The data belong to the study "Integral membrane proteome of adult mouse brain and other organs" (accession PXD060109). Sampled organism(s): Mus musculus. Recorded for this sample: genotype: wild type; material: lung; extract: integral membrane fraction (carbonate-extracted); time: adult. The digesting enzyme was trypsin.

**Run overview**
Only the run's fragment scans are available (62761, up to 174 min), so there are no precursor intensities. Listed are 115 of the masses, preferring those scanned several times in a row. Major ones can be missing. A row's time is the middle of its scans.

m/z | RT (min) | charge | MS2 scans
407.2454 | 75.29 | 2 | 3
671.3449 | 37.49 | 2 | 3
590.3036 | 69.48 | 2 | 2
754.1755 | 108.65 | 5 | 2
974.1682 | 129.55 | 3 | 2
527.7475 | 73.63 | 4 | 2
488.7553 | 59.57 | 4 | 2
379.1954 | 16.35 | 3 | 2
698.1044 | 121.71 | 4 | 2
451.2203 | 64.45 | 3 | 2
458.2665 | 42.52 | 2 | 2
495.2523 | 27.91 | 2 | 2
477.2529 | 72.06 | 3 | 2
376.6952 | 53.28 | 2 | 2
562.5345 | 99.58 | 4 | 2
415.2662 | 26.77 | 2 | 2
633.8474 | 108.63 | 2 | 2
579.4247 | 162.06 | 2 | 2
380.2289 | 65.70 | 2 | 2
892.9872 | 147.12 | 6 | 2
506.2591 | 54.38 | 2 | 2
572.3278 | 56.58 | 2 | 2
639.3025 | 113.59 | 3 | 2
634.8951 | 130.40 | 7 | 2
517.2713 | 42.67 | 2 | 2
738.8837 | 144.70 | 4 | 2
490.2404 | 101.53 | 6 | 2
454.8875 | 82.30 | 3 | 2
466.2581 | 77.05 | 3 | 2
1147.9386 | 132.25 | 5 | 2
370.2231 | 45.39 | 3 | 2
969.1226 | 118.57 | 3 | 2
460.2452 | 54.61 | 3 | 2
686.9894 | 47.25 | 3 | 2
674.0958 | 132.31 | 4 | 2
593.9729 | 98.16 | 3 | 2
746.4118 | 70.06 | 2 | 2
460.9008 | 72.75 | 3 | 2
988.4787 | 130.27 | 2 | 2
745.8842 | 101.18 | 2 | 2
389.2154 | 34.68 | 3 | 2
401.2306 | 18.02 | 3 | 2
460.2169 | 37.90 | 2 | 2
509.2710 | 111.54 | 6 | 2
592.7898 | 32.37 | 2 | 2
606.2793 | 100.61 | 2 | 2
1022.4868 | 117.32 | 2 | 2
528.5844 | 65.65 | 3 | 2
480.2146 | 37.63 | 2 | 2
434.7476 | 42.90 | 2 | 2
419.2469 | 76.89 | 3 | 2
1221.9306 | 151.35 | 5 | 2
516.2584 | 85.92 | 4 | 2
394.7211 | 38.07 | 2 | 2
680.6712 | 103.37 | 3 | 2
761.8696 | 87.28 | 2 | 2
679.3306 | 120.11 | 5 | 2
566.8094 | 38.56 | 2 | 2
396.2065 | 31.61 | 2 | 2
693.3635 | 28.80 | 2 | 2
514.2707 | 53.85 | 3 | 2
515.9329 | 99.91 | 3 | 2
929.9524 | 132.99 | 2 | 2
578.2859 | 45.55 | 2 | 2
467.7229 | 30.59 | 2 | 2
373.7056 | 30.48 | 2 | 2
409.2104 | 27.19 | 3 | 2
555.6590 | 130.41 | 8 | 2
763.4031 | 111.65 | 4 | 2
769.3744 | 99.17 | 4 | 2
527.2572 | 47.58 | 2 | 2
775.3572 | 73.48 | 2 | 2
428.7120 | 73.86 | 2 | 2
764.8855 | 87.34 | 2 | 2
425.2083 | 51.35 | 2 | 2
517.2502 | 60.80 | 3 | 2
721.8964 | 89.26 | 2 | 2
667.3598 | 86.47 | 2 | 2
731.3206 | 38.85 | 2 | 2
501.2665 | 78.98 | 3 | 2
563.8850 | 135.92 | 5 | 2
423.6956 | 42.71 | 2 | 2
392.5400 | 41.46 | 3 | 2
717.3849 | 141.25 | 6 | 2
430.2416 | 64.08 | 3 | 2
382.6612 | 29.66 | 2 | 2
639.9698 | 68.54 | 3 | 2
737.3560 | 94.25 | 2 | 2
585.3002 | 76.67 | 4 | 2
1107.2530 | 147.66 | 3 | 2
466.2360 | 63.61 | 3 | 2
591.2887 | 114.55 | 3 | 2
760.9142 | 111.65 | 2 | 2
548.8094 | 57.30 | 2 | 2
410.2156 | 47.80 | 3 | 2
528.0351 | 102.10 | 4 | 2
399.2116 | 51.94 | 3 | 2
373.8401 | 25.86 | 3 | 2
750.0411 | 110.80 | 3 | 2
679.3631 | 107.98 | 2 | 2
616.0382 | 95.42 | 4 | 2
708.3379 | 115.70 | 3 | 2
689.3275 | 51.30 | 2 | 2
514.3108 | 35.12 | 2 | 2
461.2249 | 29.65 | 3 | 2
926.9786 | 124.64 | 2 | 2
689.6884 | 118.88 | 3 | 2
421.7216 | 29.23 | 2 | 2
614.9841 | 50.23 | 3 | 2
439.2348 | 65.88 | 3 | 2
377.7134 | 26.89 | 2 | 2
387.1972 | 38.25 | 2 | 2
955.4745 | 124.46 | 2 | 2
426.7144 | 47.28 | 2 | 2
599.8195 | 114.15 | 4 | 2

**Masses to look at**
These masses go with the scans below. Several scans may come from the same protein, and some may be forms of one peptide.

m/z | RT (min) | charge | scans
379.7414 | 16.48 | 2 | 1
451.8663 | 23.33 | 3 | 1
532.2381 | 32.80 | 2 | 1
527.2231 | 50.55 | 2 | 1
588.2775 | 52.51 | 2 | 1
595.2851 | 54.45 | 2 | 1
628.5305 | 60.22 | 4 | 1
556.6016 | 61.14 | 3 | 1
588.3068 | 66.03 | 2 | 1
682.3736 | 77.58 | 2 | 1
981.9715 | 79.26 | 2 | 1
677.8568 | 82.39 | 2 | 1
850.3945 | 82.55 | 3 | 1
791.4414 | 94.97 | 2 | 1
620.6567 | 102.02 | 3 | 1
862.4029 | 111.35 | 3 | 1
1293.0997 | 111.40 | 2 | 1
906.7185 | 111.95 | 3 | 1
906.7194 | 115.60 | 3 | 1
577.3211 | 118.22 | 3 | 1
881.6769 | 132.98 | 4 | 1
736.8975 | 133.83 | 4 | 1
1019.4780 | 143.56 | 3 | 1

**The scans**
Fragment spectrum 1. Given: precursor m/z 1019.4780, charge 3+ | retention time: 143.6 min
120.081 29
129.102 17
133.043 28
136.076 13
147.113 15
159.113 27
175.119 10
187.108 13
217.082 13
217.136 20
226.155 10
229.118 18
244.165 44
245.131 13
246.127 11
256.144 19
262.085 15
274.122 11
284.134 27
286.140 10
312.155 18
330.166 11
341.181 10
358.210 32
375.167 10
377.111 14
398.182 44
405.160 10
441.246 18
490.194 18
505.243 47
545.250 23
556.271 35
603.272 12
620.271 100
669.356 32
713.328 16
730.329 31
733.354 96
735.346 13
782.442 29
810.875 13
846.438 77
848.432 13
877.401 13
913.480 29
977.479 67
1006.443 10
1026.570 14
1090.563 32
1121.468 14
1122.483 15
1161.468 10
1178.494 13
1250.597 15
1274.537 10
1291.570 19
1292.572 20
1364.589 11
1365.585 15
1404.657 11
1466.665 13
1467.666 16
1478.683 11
Interpreted peaks: immonium F (120.08); y1-H2O (129.10); immonium C(cam) (133.04); y1 (147.11); a2 (159.11); b2 (187.11); int DT (217.08); int LM-CO (217.14); y2-H2O (226.16); int LD (229.12); y2 (244.17); int LM (245.13); int C[+57.0215]L-CO (246.13); int TC[+57.0215] (262.09); int C[+57.0215]L (274.12); int DGI (286.14); int LDT-H2O (312.16); int LDT (330.17); y3-NH3 (341.18); y3 (358.21); int TC[+57.0215]L (375.17); int DTC[+57.0215] (377.11); int PWN (398.18); int C[+57.0215]LM (405.16); y4-CH4SO (441.25); int LDTC[+57.0215] (490.19); y4 (505.24); int PWNF (545.25); y5-CH4SO (556.27); y5 (620.27); y6-CH4SO (669.36); int PWNFGQ (730.33); y6 (733.35); y7-CH4SO (782.44); y7 (846.44); y8-CH4SO (913.48); y8 (977.48); y9-CH4SO (1026.57); y9 (1090.56); y10 (1250.60); b12 (1364.59); b12 iso1 (1365.59); y12 (1466.67); y12 iso1 (1467.67)
Peptide matches:
1. SVPWNFGQFEDGILDTC[+57.0215]LMLLDM[+15.9949]NPK (secure, 99%)

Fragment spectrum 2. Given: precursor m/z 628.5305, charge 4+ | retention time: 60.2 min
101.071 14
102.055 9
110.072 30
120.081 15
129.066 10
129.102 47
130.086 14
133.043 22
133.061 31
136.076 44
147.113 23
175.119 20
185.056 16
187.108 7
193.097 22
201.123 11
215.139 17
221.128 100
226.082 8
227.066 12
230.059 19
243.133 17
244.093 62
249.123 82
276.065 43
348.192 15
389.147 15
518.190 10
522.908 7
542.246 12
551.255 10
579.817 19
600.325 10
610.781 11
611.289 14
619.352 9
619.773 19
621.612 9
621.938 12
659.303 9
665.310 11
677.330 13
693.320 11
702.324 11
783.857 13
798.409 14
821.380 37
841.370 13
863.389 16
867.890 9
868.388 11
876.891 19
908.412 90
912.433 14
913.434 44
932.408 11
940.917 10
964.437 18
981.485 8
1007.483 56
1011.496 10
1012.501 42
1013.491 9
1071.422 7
Interpreted peaks: immonium Q (101.07); immonium E (102.06); immonium H (110.07); y1-H2O (129.10); y1-NH3 (130.09); a1 (133.04); y1 (147.11); int AN[+0.9840]G (244.09); b2 (276.07); b3 (389.15); b4 (518.19); y13+++ (522.91); y9-H2O++ (542.25); y9++ (551.26); y10-H2O++ (610.78); y17+++ (665.31); y5 (677.33); y13++ (783.86); y14++ (841.37); y7 (863.39); y15-H2O++ (867.89); y15-H2O++ iso1 (868.39); y15++ (876.89); y16-NH3++ (932.41); y16++ (940.92); y8 (964.44)
Peptide matches:
1. C[+57.0215]DLEIQAN[+0.9840]GRDHHTADLC[+57.0215]QEK (secure, 98%)

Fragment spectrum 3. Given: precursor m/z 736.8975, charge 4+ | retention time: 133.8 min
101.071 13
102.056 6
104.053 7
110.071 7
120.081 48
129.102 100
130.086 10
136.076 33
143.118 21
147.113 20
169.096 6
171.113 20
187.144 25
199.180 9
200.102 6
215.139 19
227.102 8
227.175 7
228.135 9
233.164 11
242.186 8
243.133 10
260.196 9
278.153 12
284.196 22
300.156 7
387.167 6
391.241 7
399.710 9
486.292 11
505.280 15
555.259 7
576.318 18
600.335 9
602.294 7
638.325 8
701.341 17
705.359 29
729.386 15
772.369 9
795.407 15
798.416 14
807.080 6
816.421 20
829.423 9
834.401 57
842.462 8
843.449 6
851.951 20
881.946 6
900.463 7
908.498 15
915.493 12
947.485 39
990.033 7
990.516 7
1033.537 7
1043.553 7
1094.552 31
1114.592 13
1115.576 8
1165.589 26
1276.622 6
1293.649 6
Interpreted peaks: immonium E (102.06); y1-H2O (129.10); y1-NH3 (130.09); immonium Y (136.08); a2 (143.12); y1 (147.11); b2 (171.11); y2-H2O (242.19); y2 (260.20); b3 (284.20); y4 (486.29); y5 (600.34); y6 (729.39); y13++ (795.41); y21+++ (807.08); y7 (842.46); y14-NH3++ (843.45); y14++ (851.95); y15++ (908.50); y16++ (990.03); y17++ (1033.54); b19-NH3++ (1043.55)
Peptide matches:
1. GLLIEPAANSYLLAERDLYLENPEIK (secure, 99%)

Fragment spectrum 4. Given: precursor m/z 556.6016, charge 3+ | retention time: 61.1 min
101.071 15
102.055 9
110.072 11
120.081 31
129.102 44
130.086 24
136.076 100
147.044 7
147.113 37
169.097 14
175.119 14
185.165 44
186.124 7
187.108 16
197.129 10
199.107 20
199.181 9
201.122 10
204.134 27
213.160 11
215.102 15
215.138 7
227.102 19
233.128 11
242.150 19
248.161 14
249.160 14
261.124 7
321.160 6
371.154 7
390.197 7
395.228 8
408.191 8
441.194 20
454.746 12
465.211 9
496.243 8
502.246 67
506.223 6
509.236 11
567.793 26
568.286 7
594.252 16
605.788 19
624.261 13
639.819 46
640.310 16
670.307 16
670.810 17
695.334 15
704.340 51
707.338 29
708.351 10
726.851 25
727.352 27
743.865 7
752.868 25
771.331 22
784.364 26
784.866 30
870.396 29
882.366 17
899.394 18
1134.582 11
Interpreted peaks: immonium E (102.06); immonium F (120.08); y1-H2O (129.10); y1-NH3 (130.09); immonium Y (136.08); y1 (147.11); a2 (233.13); y2 (248.16); b2 (261.12); int PEGS (371.15); y3 (395.23); y7++ (454.75); y13+++ (502.25); y9++ (567.79); y11++ (639.82); y12-H2O++ (695.33); y12++ (704.34); y13-H2O++ (743.87); y13++ (752.87); y9 (1134.58)
Peptide matches:
1. YPEGSPEEREVFTK (secure, 99%)
Further peaks fit a co-eluting peptide: GALYLEC[+57.0215]SAK/2 at m/z 556.28, with b3 (242.15); y4 (465.21); y5 (594.25); y6 (707.34)

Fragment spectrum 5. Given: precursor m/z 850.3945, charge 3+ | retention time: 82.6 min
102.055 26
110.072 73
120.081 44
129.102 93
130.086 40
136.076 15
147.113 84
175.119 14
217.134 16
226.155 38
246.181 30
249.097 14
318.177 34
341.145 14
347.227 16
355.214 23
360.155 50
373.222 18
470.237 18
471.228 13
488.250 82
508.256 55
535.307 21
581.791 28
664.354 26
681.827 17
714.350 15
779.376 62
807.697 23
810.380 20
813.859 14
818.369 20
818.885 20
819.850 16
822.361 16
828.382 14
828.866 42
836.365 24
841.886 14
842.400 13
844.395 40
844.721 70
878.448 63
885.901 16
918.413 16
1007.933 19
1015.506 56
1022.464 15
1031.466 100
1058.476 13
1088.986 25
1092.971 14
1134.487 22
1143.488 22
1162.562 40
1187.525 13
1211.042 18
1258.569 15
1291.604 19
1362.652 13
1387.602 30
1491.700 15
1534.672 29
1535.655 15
Interpreted peaks: immonium E (102.06); immonium H (110.07); immonium F (120.08); y1-H2O (129.10); y1-NH3 (130.09); y1 (147.11); b2 (226.16); y2 (246.18); int PEN (341.15); y3 (347.23); b3-H2O (355.21); int PFD (360.16); b3 (373.22); b4-H2O (470.24); b4-NH3 (471.23); b4 (488.25); y9++ (508.26); y5 (535.31); y10++ (581.79); y6 (664.35); y12++ (681.83); b6 (714.35); y7 (779.38); y21+++ (807.70); b7-H2O (810.38); b7 (828.38); b14++ (836.37); parent-H2O+++ (844.40); parent-NH3+++ (844.72); y8 (878.45); b15++ (885.90); y16++ (918.41); b17++ (1007.93); y9 (1015.51); y18-H2O++ (1022.46); y18++ (1031.47); b9 (1058.48); y19++ (1088.99); b19-H2O++ (1092.97); b20-H2O++ (1143.49); y10 (1162.56); b10 (1187.53); y21++ (1211.04); b11 (1258.57); y11 (1291.60); y12 (1362.65); b12 (1387.60); y13 (1491.70); b13 (1534.67)
Peptide matches:
1. KPFDPENTEEAEFHVDESTTVK (secure, 99%)

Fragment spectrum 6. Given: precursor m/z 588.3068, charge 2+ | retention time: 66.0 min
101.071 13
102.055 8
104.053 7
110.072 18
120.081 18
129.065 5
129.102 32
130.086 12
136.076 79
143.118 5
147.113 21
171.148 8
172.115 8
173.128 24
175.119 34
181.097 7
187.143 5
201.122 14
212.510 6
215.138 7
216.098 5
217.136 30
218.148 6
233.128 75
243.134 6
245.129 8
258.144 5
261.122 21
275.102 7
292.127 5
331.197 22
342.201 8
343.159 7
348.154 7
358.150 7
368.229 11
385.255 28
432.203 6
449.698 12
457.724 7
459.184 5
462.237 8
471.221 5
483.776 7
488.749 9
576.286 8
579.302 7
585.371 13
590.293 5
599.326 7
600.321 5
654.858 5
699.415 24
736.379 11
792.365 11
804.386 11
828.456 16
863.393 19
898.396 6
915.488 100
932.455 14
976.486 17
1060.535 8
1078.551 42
Interpreted peaks: immonium E (102.06); immonium Y (136.08); int SI-CO (173.13); y1 (175.12); int SI (201.12); a2 (233.13); b2 (261.12); b3 (348.15); y3-NH3 (368.23); y3 (385.26); b4-H2O (459.18); parent-H2O++ (579.30); y5 (585.37); y6 (699.42); y7 (828.46); y8 (915.49); y9-H2O (1060.54); y9 (1078.55)
Peptide matches:
1. PYSENSIPLR (secure, 99%)

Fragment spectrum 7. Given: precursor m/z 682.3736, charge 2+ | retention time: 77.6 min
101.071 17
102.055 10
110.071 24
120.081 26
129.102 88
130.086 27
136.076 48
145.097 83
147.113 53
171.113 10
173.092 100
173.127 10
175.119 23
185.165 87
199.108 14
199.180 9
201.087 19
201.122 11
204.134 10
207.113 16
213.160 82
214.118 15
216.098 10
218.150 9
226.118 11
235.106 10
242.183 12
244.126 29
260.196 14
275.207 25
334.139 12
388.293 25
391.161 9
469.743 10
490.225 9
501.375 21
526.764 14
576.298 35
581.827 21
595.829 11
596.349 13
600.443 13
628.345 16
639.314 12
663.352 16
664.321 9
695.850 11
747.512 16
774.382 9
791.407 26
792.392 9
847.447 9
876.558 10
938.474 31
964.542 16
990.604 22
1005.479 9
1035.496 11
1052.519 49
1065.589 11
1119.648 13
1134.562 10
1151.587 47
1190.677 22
Interpreted peaks: immonium Q (101.07); immonium F (120.08); y1-H2O (129.10); y1-NH3 (130.09); y1 (147.11); a2 (185.17); b2 (213.16); y2 (260.20); y3 (388.29); y7++ (469.74); y8++ (526.76); y9++ (576.30); y5 (663.35); y6-NH3 (774.38); y6 (791.41); y7 (938.47); y8-NH3 (1035.50); y8 (1052.52); y9-NH3 (1134.56); y9 (1151.59)
Peptide matches:
1. LVVNFQC[+57.0215]DKLK (secure, 99%)
Further peaks fit a co-eluting peptide: TAAENEFVLLKK/2 at m/z 681.88, with b2 (173.09); y2 (275.21); y4 (501.38); y5 (600.44); y6 (747.51); y7 (876.56); y8 (990.60); y9 (1119.65); y10 (1190.68)

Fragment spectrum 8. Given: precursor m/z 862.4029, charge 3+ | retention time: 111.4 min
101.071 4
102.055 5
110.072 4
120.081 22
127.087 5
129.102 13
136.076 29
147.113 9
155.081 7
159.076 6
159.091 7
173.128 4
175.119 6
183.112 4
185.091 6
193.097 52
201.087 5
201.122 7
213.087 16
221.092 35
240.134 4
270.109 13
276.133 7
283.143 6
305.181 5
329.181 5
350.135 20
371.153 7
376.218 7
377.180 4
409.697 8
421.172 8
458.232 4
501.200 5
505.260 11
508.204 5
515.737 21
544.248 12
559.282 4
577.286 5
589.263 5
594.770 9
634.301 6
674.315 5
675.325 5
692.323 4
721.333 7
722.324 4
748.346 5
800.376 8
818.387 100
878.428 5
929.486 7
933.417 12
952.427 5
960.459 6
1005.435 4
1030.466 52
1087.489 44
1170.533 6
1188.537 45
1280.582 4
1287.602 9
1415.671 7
Interpreted peaks: immonium E (102.06); immonium F (120.08); int GP-CO (127.09); y1-H2O (129.10); immonium Y (136.08); y1 (147.11); int GP (155.08); int AS (159.08); int SL-CO (173.13); int SL-H2O (183.11); int PS (185.09); a2 (193.10); int EA (201.09); int SL (201.12); int PD (213.09); b2 (221.09); int GPD (270.11); int FGA (276.13); y3 (305.18); int GAVT (329.18); b3 (350.14); int TGPD (371.15); y4 (376.22); int TFGA (377.18); y8++ (409.70); b4 (421.17); y5 (505.26); b5 (508.20); y10++ (515.74); y11++ (544.25); b6-H2O (589.26); y12++ (594.77); y6 (634.30); y7 (721.33); y8-H2O (800.38); y8 (818.39); y9 (933.42); y10 (1030.47); y11 (1087.49); b11 (1170.53); y12 (1188.54); b13-H2O (1280.58); y13 (1287.60); y15 (1415.67)
Peptide matches:
1. GYEASVDSLTFGAVTGPDPSEEAGTK (secure, 99%)

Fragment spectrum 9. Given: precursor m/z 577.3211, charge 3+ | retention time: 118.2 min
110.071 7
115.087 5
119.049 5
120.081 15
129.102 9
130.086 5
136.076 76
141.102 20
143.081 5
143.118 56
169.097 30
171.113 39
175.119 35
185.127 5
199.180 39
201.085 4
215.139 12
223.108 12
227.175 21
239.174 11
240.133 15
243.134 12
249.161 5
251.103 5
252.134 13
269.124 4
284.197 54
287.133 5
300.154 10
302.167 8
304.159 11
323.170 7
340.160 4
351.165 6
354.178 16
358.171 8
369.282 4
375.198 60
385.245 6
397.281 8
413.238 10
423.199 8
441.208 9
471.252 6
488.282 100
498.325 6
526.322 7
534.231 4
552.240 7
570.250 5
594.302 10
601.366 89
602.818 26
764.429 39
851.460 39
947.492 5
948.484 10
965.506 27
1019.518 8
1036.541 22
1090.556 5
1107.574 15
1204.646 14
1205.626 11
Interpreted peaks: int AA-CO (115.09); immonium Y (136.08); int PA-CO (141.10); int AA (143.08); a2 (143.12); int PA (169.10); b2 (171.11); y1 (175.12); int LA (185.13); int LL-CO (199.18); int AE (201.09); int IE-CO (215.14); int SY-CO (223.11); int LL (227.18); int PAA (240.13); int IE (243.13); int SY (251.10); b3 (284.20); y2-NH3 (287.13); y2 (304.16); int PAAN (354.18); y3-NH3 (358.17); a4 (369.28); y3 (375.20); b4 (397.28); int PAANS (441.21); y4-NH3 (471.25); y4 (488.28); a5 (498.33); b5 (526.32); y11-NH3++ (594.30); y5 (601.37); y11++ (602.82); y6 (764.43); y7 (851.46); y8-H2O (947.49); y8-NH3 (948.48); y8 (965.51); y9-NH3 (1019.52); y9 (1036.54); y10-NH3 (1090.56); y10 (1107.57)
Peptide matches:
1. GLLIEPAANSYLLAER (secure, 99%)

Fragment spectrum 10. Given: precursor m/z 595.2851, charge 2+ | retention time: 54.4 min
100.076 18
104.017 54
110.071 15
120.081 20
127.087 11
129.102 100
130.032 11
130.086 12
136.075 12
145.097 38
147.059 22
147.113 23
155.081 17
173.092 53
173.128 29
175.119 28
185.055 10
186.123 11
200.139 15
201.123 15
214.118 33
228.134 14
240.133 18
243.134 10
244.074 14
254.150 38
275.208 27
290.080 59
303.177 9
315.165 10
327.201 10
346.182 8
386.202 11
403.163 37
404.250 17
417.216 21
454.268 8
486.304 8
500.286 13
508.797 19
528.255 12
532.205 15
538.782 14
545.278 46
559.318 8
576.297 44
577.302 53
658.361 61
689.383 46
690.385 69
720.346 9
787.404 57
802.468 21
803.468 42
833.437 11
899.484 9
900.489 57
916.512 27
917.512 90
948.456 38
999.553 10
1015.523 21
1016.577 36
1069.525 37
Interpreted peaks: a1 (147.06); y1 (175.12); b2 (290.08); y3 (346.18); b3 (403.16); y4 (417.22); y5-NH3 (528.26); b4 (532.21); y5 (545.28); y6 (658.36); y7 (787.40); y8 (900.49); y9 (1015.52)
Peptide matches:
1. C[+71.0371]DLEIQANGR (probable, 90%)

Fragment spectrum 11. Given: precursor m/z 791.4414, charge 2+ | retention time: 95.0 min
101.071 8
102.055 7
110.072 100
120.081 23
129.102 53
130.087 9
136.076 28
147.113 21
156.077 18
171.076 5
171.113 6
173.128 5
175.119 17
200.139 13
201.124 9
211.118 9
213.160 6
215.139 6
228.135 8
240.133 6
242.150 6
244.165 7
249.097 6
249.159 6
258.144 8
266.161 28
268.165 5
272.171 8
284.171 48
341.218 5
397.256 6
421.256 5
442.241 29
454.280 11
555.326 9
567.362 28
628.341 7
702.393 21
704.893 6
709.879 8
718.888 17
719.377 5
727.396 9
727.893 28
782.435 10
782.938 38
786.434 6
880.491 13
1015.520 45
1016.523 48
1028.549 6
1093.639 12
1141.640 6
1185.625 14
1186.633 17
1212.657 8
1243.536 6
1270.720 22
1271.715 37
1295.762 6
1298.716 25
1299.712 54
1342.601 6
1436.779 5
Interpreted peaks: immonium H (110.07); immonium F (120.08); y1-H2O (129.10); y1-NH3 (130.09); y1 (147.11); int IG (171.11); b2-NH3 (211.12); y2-H2O (266.16); y2 (284.17); y3 (397.26); int IGLH (421.26); b4 (442.24); y4 (454.28); b5 (555.33); y5 (567.36); y11++ (628.34); b6 (702.39); b13-NH3++ (709.88); parent-H2O++ (782.44); y8 (880.49); b9 (1015.52); b9 iso1 (1016.52); b11 (1185.63); b11 iso1 (1186.63); a12 (1270.72); b12 (1298.72)
Peptide matches:
1. ARVDLFPTDIGLHK (secure, 99%)

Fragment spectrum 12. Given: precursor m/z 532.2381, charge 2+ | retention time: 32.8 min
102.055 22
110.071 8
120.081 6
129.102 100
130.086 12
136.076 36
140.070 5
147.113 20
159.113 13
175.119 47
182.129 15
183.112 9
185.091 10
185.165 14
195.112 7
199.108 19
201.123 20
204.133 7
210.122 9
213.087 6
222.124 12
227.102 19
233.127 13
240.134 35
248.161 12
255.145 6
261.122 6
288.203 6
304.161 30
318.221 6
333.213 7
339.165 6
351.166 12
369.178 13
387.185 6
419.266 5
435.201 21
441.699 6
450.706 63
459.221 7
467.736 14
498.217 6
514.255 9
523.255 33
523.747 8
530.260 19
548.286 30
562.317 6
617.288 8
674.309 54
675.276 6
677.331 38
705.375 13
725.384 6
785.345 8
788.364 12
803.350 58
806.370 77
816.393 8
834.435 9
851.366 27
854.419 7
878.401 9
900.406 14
Relative to scan 4, this peptide measures about 604.32 Da lighter. The peaks in common include that scan's b2. Moved by the same mass, divided by the ion's charge: scan 4's y9 to 530.26 (y4 here), y13++ to 450.71 (y8++ here).
Interpreted peaks: immonium E (102.06); immonium Y (136.08); y1 (175.12); a2 (233.13); b2 (261.12); y2 (304.16); y8-H2O++ (441.70); y8++ (450.71); y4 (530.26); y5 (617.29); y6 (674.31); y7-H2O (785.35); y7 (803.35); y8 (900.41)
Peptide matches:
1. YPEGSPEER (secure, 99%)

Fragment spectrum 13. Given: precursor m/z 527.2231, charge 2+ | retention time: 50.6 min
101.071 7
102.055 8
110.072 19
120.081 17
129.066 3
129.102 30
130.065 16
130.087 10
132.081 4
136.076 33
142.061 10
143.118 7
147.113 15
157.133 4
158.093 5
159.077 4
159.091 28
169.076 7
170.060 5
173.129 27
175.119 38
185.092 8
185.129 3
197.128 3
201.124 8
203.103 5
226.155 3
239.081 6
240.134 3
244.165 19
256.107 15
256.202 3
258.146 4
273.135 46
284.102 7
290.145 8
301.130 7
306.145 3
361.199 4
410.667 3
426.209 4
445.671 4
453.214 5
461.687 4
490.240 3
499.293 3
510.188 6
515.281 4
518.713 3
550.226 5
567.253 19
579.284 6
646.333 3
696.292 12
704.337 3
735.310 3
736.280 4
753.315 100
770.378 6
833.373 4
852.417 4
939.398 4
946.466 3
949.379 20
Interpreted peaks: immonium E (102.06); immonium Y (136.08); y1-NH3 (158.09); immonium W (159.09); y1 (175.12); a2 (273.14); b2-NH3 (284.10); y2 (290.15); b2 (301.13); y3 (453.21); y7-NH3++ (461.69); parent-NH3++ (518.71); y4-NH3 (550.23); y4 (567.25); y5 (696.29); y6-H2O (735.31); y6 (753.32); y7 (939.40)
Peptide matches:
1. NWGENYDR (secure, 99%)

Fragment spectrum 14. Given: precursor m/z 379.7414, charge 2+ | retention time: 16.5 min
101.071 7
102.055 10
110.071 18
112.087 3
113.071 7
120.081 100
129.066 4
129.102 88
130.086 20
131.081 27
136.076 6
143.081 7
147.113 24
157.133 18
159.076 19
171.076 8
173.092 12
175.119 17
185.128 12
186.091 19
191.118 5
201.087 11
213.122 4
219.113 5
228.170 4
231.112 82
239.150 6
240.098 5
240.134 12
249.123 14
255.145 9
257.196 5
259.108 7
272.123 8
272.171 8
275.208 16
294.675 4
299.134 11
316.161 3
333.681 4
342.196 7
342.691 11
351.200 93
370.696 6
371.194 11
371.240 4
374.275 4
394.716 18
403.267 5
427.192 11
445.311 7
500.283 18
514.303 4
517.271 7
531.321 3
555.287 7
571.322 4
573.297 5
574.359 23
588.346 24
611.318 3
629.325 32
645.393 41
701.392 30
Interpreted peaks: immonium E (102.06); y1-H2O (129.10); y1-NH3 (130.09); y1 (147.11); a2 (157.13); b2 (185.13); y2-H2O (257.20); y2 (275.21); y3 (374.28); y4 (445.31); y5 (574.36); y6 (645.39)
Peptide matches:
1. IAEAVKK (secure, 99%)

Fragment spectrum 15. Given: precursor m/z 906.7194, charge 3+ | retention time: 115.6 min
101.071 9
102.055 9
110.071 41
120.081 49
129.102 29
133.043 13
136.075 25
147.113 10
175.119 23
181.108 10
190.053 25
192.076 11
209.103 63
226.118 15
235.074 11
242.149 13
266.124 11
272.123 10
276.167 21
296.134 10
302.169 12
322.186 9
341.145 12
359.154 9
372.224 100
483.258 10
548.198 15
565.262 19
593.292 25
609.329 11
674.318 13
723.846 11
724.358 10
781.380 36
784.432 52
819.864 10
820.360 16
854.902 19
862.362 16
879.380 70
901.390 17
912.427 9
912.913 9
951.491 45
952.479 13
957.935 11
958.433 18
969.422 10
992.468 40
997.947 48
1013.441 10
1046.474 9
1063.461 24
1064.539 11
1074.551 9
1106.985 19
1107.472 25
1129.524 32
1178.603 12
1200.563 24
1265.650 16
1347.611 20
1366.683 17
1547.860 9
Interpreted peaks: immonium E (102.06); immonium H (110.07); immonium F (120.08); a2 (129.10); y1 (175.12); int AH-CO (181.11); int AH (209.10); int SM[+15.9949] (235.07); b3 (272.12); y2 (276.17); int AHI (322.19); b4-H2O (341.15); b4 (359.15); y10++ (565.26); y5 (593.29); y12++ (674.32); y13++ (723.85); y14++ (781.38); y15++ (854.90); y8-NH3 (862.36); y8 (879.38); y16++ (912.43); y17++ (969.42); y9 (992.47); y18++ (997.95); y19++ (1063.46); y20++ (1106.99); y10 (1129.52); y11 (1200.56); y12 (1347.61)
Peptide matches:
1. VGDSM[+15.9949]SMGNDFDVFAHIGNDTSETR (secure, 98%)

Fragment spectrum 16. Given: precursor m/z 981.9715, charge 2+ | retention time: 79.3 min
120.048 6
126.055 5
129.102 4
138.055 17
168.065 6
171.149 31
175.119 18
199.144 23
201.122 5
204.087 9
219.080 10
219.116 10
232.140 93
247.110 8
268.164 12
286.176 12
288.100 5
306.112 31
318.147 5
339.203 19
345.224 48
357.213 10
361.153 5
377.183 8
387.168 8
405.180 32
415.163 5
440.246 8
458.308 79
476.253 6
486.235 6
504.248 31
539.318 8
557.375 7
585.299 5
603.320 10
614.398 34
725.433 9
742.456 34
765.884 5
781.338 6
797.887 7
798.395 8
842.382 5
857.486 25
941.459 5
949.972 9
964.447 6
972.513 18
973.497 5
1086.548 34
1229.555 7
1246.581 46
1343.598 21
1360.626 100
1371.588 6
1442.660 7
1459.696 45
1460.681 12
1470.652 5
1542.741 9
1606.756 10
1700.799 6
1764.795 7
Interpreted peaks: a2 (171.15); y1 (175.12); b2 (199.14); int AM[+15.9949] (219.08); int M[+15.9949]V-CO (219.12); y2 (232.14); int M[+15.9949]V (247.11); b3-H2O (268.16); b3 (286.18); int SAM[+15.9949]-H2O (288.10); int SAM[+15.9949] (306.11); int AM[+15.9949]V (318.15); b4-H2O (339.20); y3 (345.22); b4 (357.21); int M[+15.9949]VN (361.15); int VSAM[+15.9949] (405.18); y4 (458.31); a5 (476.25); b5-H2O (486.24); b5 (504.25); b6-CH4SO (539.32); y5 (557.38); b6 (603.32); y6 (614.40); y7-NH3 (725.43); y7 (742.46); y8 (857.49); parent-CH4SO++ (949.97); y9 (972.51); y10 (1086.55); y11-NH3 (1229.56); y11 (1246.58); y12-NH3 (1343.60); y12 (1360.63); y13-NH3 (1442.66); y13 (1459.70); y14-CH4SO (1542.74); y16-CH4SO (1700.80); y16 (1764.80)
Peptide matches:
1. VVSAM[+15.9949]VNC[+57.0215]NDDQGVLLGR (secure, 99%)

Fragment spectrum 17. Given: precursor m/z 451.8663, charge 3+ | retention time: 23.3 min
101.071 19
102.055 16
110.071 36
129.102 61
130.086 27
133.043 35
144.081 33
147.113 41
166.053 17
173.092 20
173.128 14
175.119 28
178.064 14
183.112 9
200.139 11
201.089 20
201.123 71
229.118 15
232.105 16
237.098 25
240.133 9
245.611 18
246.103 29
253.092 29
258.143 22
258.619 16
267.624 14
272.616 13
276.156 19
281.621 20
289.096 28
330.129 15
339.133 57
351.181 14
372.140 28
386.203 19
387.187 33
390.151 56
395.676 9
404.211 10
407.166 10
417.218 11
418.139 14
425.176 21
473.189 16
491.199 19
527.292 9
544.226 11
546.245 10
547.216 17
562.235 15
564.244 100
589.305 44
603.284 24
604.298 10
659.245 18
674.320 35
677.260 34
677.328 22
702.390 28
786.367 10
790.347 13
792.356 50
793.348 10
Interpreted peaks: immonium Q (101.07); immonium E (102.06); immonium H (110.07); y1-H2O (129.10); y1-NH3 (130.09); immonium C(cam) (133.04); y1 (147.11); int TA (173.09); int DL-CO (201.12); int DL (229.12); b4-H2O++ (237.10); b4++ (246.10); b2 (253.09); y2-H2O (258.14); b5-H2O++ (272.62); y2 (276.16); b5++ (281.62); int C[+57.0215]Q (289.10); b6-H2O++ (330.13); b6++ (339.13); b3-H2O (372.14); y3-H2O (386.20); y3-NH3 (387.19); b3 (390.15); b7++ (395.68); y3 (404.21); int C[+57.0215]QE (418.14); int HTAD (425.18); b4-H2O (473.19); b4 (491.20); b5-H2O (544.23); y4-NH3 (547.22); b5 (562.24); y4 (564.24); b6-H2O (659.25); b6 (677.26); y5 (677.33); b7 (790.35); y6 (792.36)
Peptide matches:
1. DHHTADLC[+57.0215]QEK (secure, 99%)

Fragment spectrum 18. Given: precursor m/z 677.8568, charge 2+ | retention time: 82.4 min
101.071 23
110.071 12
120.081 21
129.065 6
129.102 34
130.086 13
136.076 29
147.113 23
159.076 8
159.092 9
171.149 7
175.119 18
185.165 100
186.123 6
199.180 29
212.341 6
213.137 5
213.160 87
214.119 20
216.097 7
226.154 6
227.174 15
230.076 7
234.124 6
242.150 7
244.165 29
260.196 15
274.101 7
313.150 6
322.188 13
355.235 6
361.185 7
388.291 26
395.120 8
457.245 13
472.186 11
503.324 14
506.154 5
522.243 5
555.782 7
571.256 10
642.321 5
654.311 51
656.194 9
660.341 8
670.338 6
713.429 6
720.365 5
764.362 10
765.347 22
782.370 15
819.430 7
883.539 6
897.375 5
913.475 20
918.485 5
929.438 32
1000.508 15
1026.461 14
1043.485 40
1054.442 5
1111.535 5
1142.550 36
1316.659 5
Compared with scan 7, the neutral mass is about 9.03 Da lighter. Recurring here: that scan's b2, y1, y2 and y3. Shifted by that mass, divided by the ion's charge: scan 7's y5 to 654.31, y6 to 782.37, y7 to 929.44, y8 to 1043.49, y8++ to 522.24.
Interpreted peaks: immonium Q (101.07); immonium F (120.08); y1-H2O (129.10); y1-NH3 (130.09); y1 (147.11); a2 (185.17); int VN-CO (186.12); b2 (213.16); int VN (214.12); y2 (260.20); int VNF (361.19); y3 (388.29); int C[+47.9847]DK (395.12); y8++ (522.24); y5 (654.31); y6-H2O (764.36); y6-NH3 (765.35); y6 (782.37); y7 (929.44); y8-NH3 (1026.46); y8 (1043.49); y9 (1142.55)
Peptide matches:
1. LVVNFQC[+47.9847]DKLK (probable, 90%)

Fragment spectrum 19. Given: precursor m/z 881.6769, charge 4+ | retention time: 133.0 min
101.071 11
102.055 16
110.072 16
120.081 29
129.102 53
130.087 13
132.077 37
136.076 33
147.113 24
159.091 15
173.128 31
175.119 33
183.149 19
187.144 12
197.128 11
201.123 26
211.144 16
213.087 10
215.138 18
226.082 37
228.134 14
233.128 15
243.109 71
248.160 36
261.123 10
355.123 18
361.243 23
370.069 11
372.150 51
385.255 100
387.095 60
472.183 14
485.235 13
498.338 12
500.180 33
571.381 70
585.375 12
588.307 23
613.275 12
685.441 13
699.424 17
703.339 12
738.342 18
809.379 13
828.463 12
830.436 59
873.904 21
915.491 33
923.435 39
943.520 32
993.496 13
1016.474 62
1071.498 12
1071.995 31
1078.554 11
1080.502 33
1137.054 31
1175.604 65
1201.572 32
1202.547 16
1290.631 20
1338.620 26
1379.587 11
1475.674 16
Compared with scan 6, the neutral mass is about 2348.08 Da heavier. Shared peaks include that scan's y1, y3, y5, y7, y8 and y9.
Interpreted peaks: immonium E (102.06); immonium Y (136.08); a2 (173.13); y1 (175.12); b2 (201.12); y3 (385.26); y4 (498.34); y5 (585.38); y10++ (588.31); b7-H2O (703.34); y7 (828.46); y8 (915.49); y9 (1078.55); y10 (1175.60); y11 (1290.63)
Peptide matches:
1. TVSYNGVLGPEC[+57.0215]GTEDINLTLDPYSENSIPLR (probable, 90%)

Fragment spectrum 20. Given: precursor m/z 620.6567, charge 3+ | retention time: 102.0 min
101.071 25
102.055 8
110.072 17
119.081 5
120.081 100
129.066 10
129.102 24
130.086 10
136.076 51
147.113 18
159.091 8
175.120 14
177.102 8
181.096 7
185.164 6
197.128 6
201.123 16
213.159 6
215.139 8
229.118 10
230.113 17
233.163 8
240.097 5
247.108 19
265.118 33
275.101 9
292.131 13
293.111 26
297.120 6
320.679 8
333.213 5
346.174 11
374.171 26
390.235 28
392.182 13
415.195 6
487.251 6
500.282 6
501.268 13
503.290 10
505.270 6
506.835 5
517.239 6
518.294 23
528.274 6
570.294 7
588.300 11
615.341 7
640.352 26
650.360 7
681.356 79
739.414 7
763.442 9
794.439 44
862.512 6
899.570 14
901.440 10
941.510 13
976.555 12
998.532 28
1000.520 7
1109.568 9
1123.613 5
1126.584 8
Interpreted peaks: immonium Q (101.07); a1 (102.06); immonium F (120.08); y1-H2O (129.10); y1-NH3 (130.09); immonium Y (136.08); y1 (147.11); int VL-CO (185.16); int LT-H2O (197.13); int VL (213.16); int LT (215.14); int TQ (230.11); a2 (265.12); b2-H2O (275.10); int YQ (292.13); b2 (293.11); y3 (333.21); b3-H2O (374.17); y4 (390.24); b3 (392.18); int TQQG (415.20); b4-H2O (487.25); y5-H2O (500.28); y5-NH3 (501.27); b4 (505.27); y5 (518.29); b5-H2O (588.30); y6 (681.36); y7 (794.44); b8-H2O (901.44); y8 (941.51); y9 (998.53); y10-NH3 (1109.57); y10 (1126.58)
Peptide matches:
1. EYVLTQQGFIYQGSVK (secure, 99%)
Further peaks fit a co-eluting peptide: APIRPDIVNFVHTNLR/3 at m/z 621.35, with y1 (175.12); y4 (503.29); y5 (640.35); b6 (650.36); b7 (763.44); b8 (862.51); b9 (976.56)

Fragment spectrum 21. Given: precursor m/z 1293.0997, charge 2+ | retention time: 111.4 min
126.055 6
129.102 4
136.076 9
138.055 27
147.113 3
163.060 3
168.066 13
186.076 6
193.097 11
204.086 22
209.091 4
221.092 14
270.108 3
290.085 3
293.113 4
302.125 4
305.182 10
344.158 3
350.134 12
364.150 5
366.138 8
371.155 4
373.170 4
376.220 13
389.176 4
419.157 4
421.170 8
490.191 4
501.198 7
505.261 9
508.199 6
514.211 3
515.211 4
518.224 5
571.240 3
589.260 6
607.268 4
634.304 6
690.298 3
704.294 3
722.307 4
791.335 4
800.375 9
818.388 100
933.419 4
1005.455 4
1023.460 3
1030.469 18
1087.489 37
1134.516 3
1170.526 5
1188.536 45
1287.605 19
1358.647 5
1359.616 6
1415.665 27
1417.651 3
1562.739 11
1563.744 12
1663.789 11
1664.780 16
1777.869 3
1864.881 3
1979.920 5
Same neutral mass as scan 8, at another charge and at about the same time. Shared peaks include that scan's y6, y8, y9, y10, y11, y12, y13 and y15.
Interpreted peaks: y1-H2O (129.10); immonium Y (136.08); y1 (147.11); a2 (193.10); b2 (221.09); int GPD (270.11); int YE (293.11); y3 (305.18); b3 (350.13); int YEA (364.15); int TGPD (371.16); int ASVD (373.17); y4 (376.22); b4 (421.17); b5-H2O (490.19); y5 (505.26); b5 (508.20); int PSEEA (514.21); b6-H2O (589.26); b6 (607.27); y6 (634.30); b7-H2O (704.29); b7 (722.31); y8-H2O (800.38); y8 (818.39); y9 (933.42); b10-H2O (1005.46); b10 (1023.46); y10 (1030.47); y11 (1087.49); b11 (1170.53); y12 (1188.54); y13 (1287.61); y14 (1358.65); y15 (1415.67); y16 (1562.74); y16 iso1 (1563.74); y17 (1663.79); y17 iso1 (1664.78)
Peptide matches:
1. GYEASVDSLTFGAVTGPDPSEEAGTK (secure, 99%)

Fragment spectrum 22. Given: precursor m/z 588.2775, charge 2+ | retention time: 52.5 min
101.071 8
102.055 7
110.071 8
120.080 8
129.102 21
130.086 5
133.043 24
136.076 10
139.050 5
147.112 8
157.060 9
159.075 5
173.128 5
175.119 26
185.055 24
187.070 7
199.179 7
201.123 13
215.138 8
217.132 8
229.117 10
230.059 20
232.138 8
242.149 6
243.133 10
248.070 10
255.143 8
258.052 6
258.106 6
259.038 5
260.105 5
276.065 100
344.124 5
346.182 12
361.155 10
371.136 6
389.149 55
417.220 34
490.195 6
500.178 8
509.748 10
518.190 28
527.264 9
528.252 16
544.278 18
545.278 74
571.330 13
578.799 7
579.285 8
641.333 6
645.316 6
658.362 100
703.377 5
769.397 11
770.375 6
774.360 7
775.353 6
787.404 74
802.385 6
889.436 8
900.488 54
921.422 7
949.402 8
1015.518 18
Against scan 10, the neutral mass is about 14.02 Da lighter. Recurring here: that scan's y1, y3, y4, y5, y6, y7, y8 and y9. Shifted by that mass: scan 10's b2 to 276.07, b3 to 389.15, b4 to 518.19.
Interpreted peaks: immonium Q (101.07); immonium E (102.06); a1 (133.04); y1 (175.12); int DL-CO (201.12); int LE-CO (215.14); int DL (229.12); y2 (232.14); int IQ (242.15); int LE (243.13); a2 (248.07); b2-H2O (258.05); b2 (276.07); y3 (346.18); a3 (361.16); b3-H2O (371.14); b3 (389.15); y4 (417.22); a4 (490.20); b4-H2O (500.18); b4 (518.19); y5-NH3 (528.25); y5 (545.28); y6-NH3 (641.33); y6 (658.36); y7-H2O (769.40); y7-NH3 (770.38); y7 (787.40); y8 (900.49); y9 (1015.52)
Peptide matches:
1. C[+57.0215]DLEIQANGR (secure, 99%)

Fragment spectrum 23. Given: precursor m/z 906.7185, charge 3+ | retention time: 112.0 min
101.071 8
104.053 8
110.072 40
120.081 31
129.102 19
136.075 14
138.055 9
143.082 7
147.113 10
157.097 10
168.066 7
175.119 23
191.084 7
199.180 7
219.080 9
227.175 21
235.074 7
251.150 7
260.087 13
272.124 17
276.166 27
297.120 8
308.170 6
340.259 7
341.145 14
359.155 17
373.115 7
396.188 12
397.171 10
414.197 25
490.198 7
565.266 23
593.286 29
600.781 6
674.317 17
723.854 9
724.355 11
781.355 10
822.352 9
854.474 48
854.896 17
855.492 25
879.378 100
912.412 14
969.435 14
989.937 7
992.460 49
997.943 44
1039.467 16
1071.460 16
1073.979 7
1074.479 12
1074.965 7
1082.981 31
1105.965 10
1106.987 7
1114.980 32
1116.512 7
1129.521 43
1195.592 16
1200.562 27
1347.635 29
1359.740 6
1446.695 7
Same precursor as scan 15, but 4 min earlier. A modification may sit on another residue here, which would move the fragments between the two sites. The peaks in common include that scan's y11, y12, y12++, y13++, y15++, y16++, y17++ and y18++.
Interpreted peaks: immonium M (104.05); immonium H (110.07); immonium F (120.08); a2 (129.10); b2 (157.10); y1 (175.12); int SM-CO (191.08); int SM (219.08); int SM[+15.9949] (235.07); int HI (251.15); int GDS (260.09); b3 (272.12); y2 (276.17); int HIG (308.17); b4-H2O (341.15); b4 (359.16); b5 (490.20); y10++ (565.27); y5 (593.29); y11++ (600.78); y12++ (674.32); y13++ (723.85); y13++ iso1 (724.36); y14++ (781.36); y7 (822.35); y15++ (854.90); y8 (879.38); y16++ (912.41); y17++ (969.44); y9 (992.46); y18++ (997.94); y19-CH4SO++ (1039.47); y19++ (1071.46); y20-CH4SO++ (1082.98); y20-H2O++ (1105.97); y20++ (1114.98); y10 (1129.52); y11 (1200.56); y12 (1347.64); y13 (1446.70)
Peptide matches:
1. VGDSMSM[+15.9949]GNDFDVFAHIGNDTSETR (secure, 99%)

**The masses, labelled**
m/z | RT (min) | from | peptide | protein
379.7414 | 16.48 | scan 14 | IAEAVKK | Serpina1a (or a close relative)
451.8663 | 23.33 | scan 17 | DHHTADLC[+57.0215]QEK | Tgm2
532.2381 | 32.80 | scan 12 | YPEGSPEER | Tgm2
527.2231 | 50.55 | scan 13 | NWGENYDR | Mfsd5
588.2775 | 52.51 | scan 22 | C[+57.0215]DLEIQANGR | Tgm2
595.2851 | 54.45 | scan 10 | C[+71.0371]DLEIQANGR | Tgm2
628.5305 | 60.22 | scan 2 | C[+57.0215]DLEIQAN[+0.9840]GRDHHTADLC[+57.0215]QEK | Tgm2
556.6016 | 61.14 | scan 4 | YPEGSPEEREVFTK | Tgm2
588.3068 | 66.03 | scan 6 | PYSENSIPLR | Tgm2
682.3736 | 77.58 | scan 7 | LVVNFQC[+57.0215]DKLK | Tgm2
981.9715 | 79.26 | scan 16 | VVSAM[+15.9949]VNC[+57.0215]NDDQGVLLGR | Tgm2
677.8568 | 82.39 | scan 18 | LVVNFQC[+47.9847]DKLK | Tgm2
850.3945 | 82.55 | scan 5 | KPFDPENTEEAEFHVDESTTVK | Serpina1a (or a close relative)
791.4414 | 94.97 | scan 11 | ARVDLFPTDIGLHK | Tgm2
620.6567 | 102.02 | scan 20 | EYVLTQQGFIYQGSVK | Tgm2
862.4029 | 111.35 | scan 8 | GYEASVDSLTFGAVTGPDPSEEAGTK | Tgm2
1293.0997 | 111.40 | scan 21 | GYEASVDSLTFGAVTGPDPSEEAGTK | Tgm2
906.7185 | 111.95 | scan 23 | VGDSMSM[+15.9949]GNDFDVFAHIGNDTSETR | Tgm2
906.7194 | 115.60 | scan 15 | VGDSM[+15.9949]SMGNDFDVFAHIGNDTSETR | Tgm2
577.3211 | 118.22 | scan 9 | GLLIEPAANSYLLAER | Tgm2
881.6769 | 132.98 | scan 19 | TVSYNGVLGPEC[+57.0215]GTEDINLTLDPYSENSIPLR | Tgm2
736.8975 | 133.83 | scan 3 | GLLIEPAANSYLLAERDLYLENPEIK | Tgm2
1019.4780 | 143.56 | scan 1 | SVPWNFGQFEDGILDTC[+57.0215]LMLLDM[+15.9949]NPK | Tgm2

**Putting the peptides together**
- Scans 1, 2, 3, 4, 6, 7, 8, 9, 10, 11, 12, 15, 16, 17, 18, 19, 20, 21, 22 and 23: 16 peptides of Protein-glutamine gamma-glutamyltransferase 2 (Tgm2, P21981). These scans cover residues 10-30, 49-74, 158-173, 177-202, 223-240, 445-458, 479-503, 513-544, 564-589 and 649-673 of its 686 residues.
- Scans 5 and 14: 2 peptides of Alpha-1-antitrypsin 1-1 (Serpina1a, P07758). These scans cover residues 187-193 and 214-235 of its 413 residues. Each could also come from a close relative.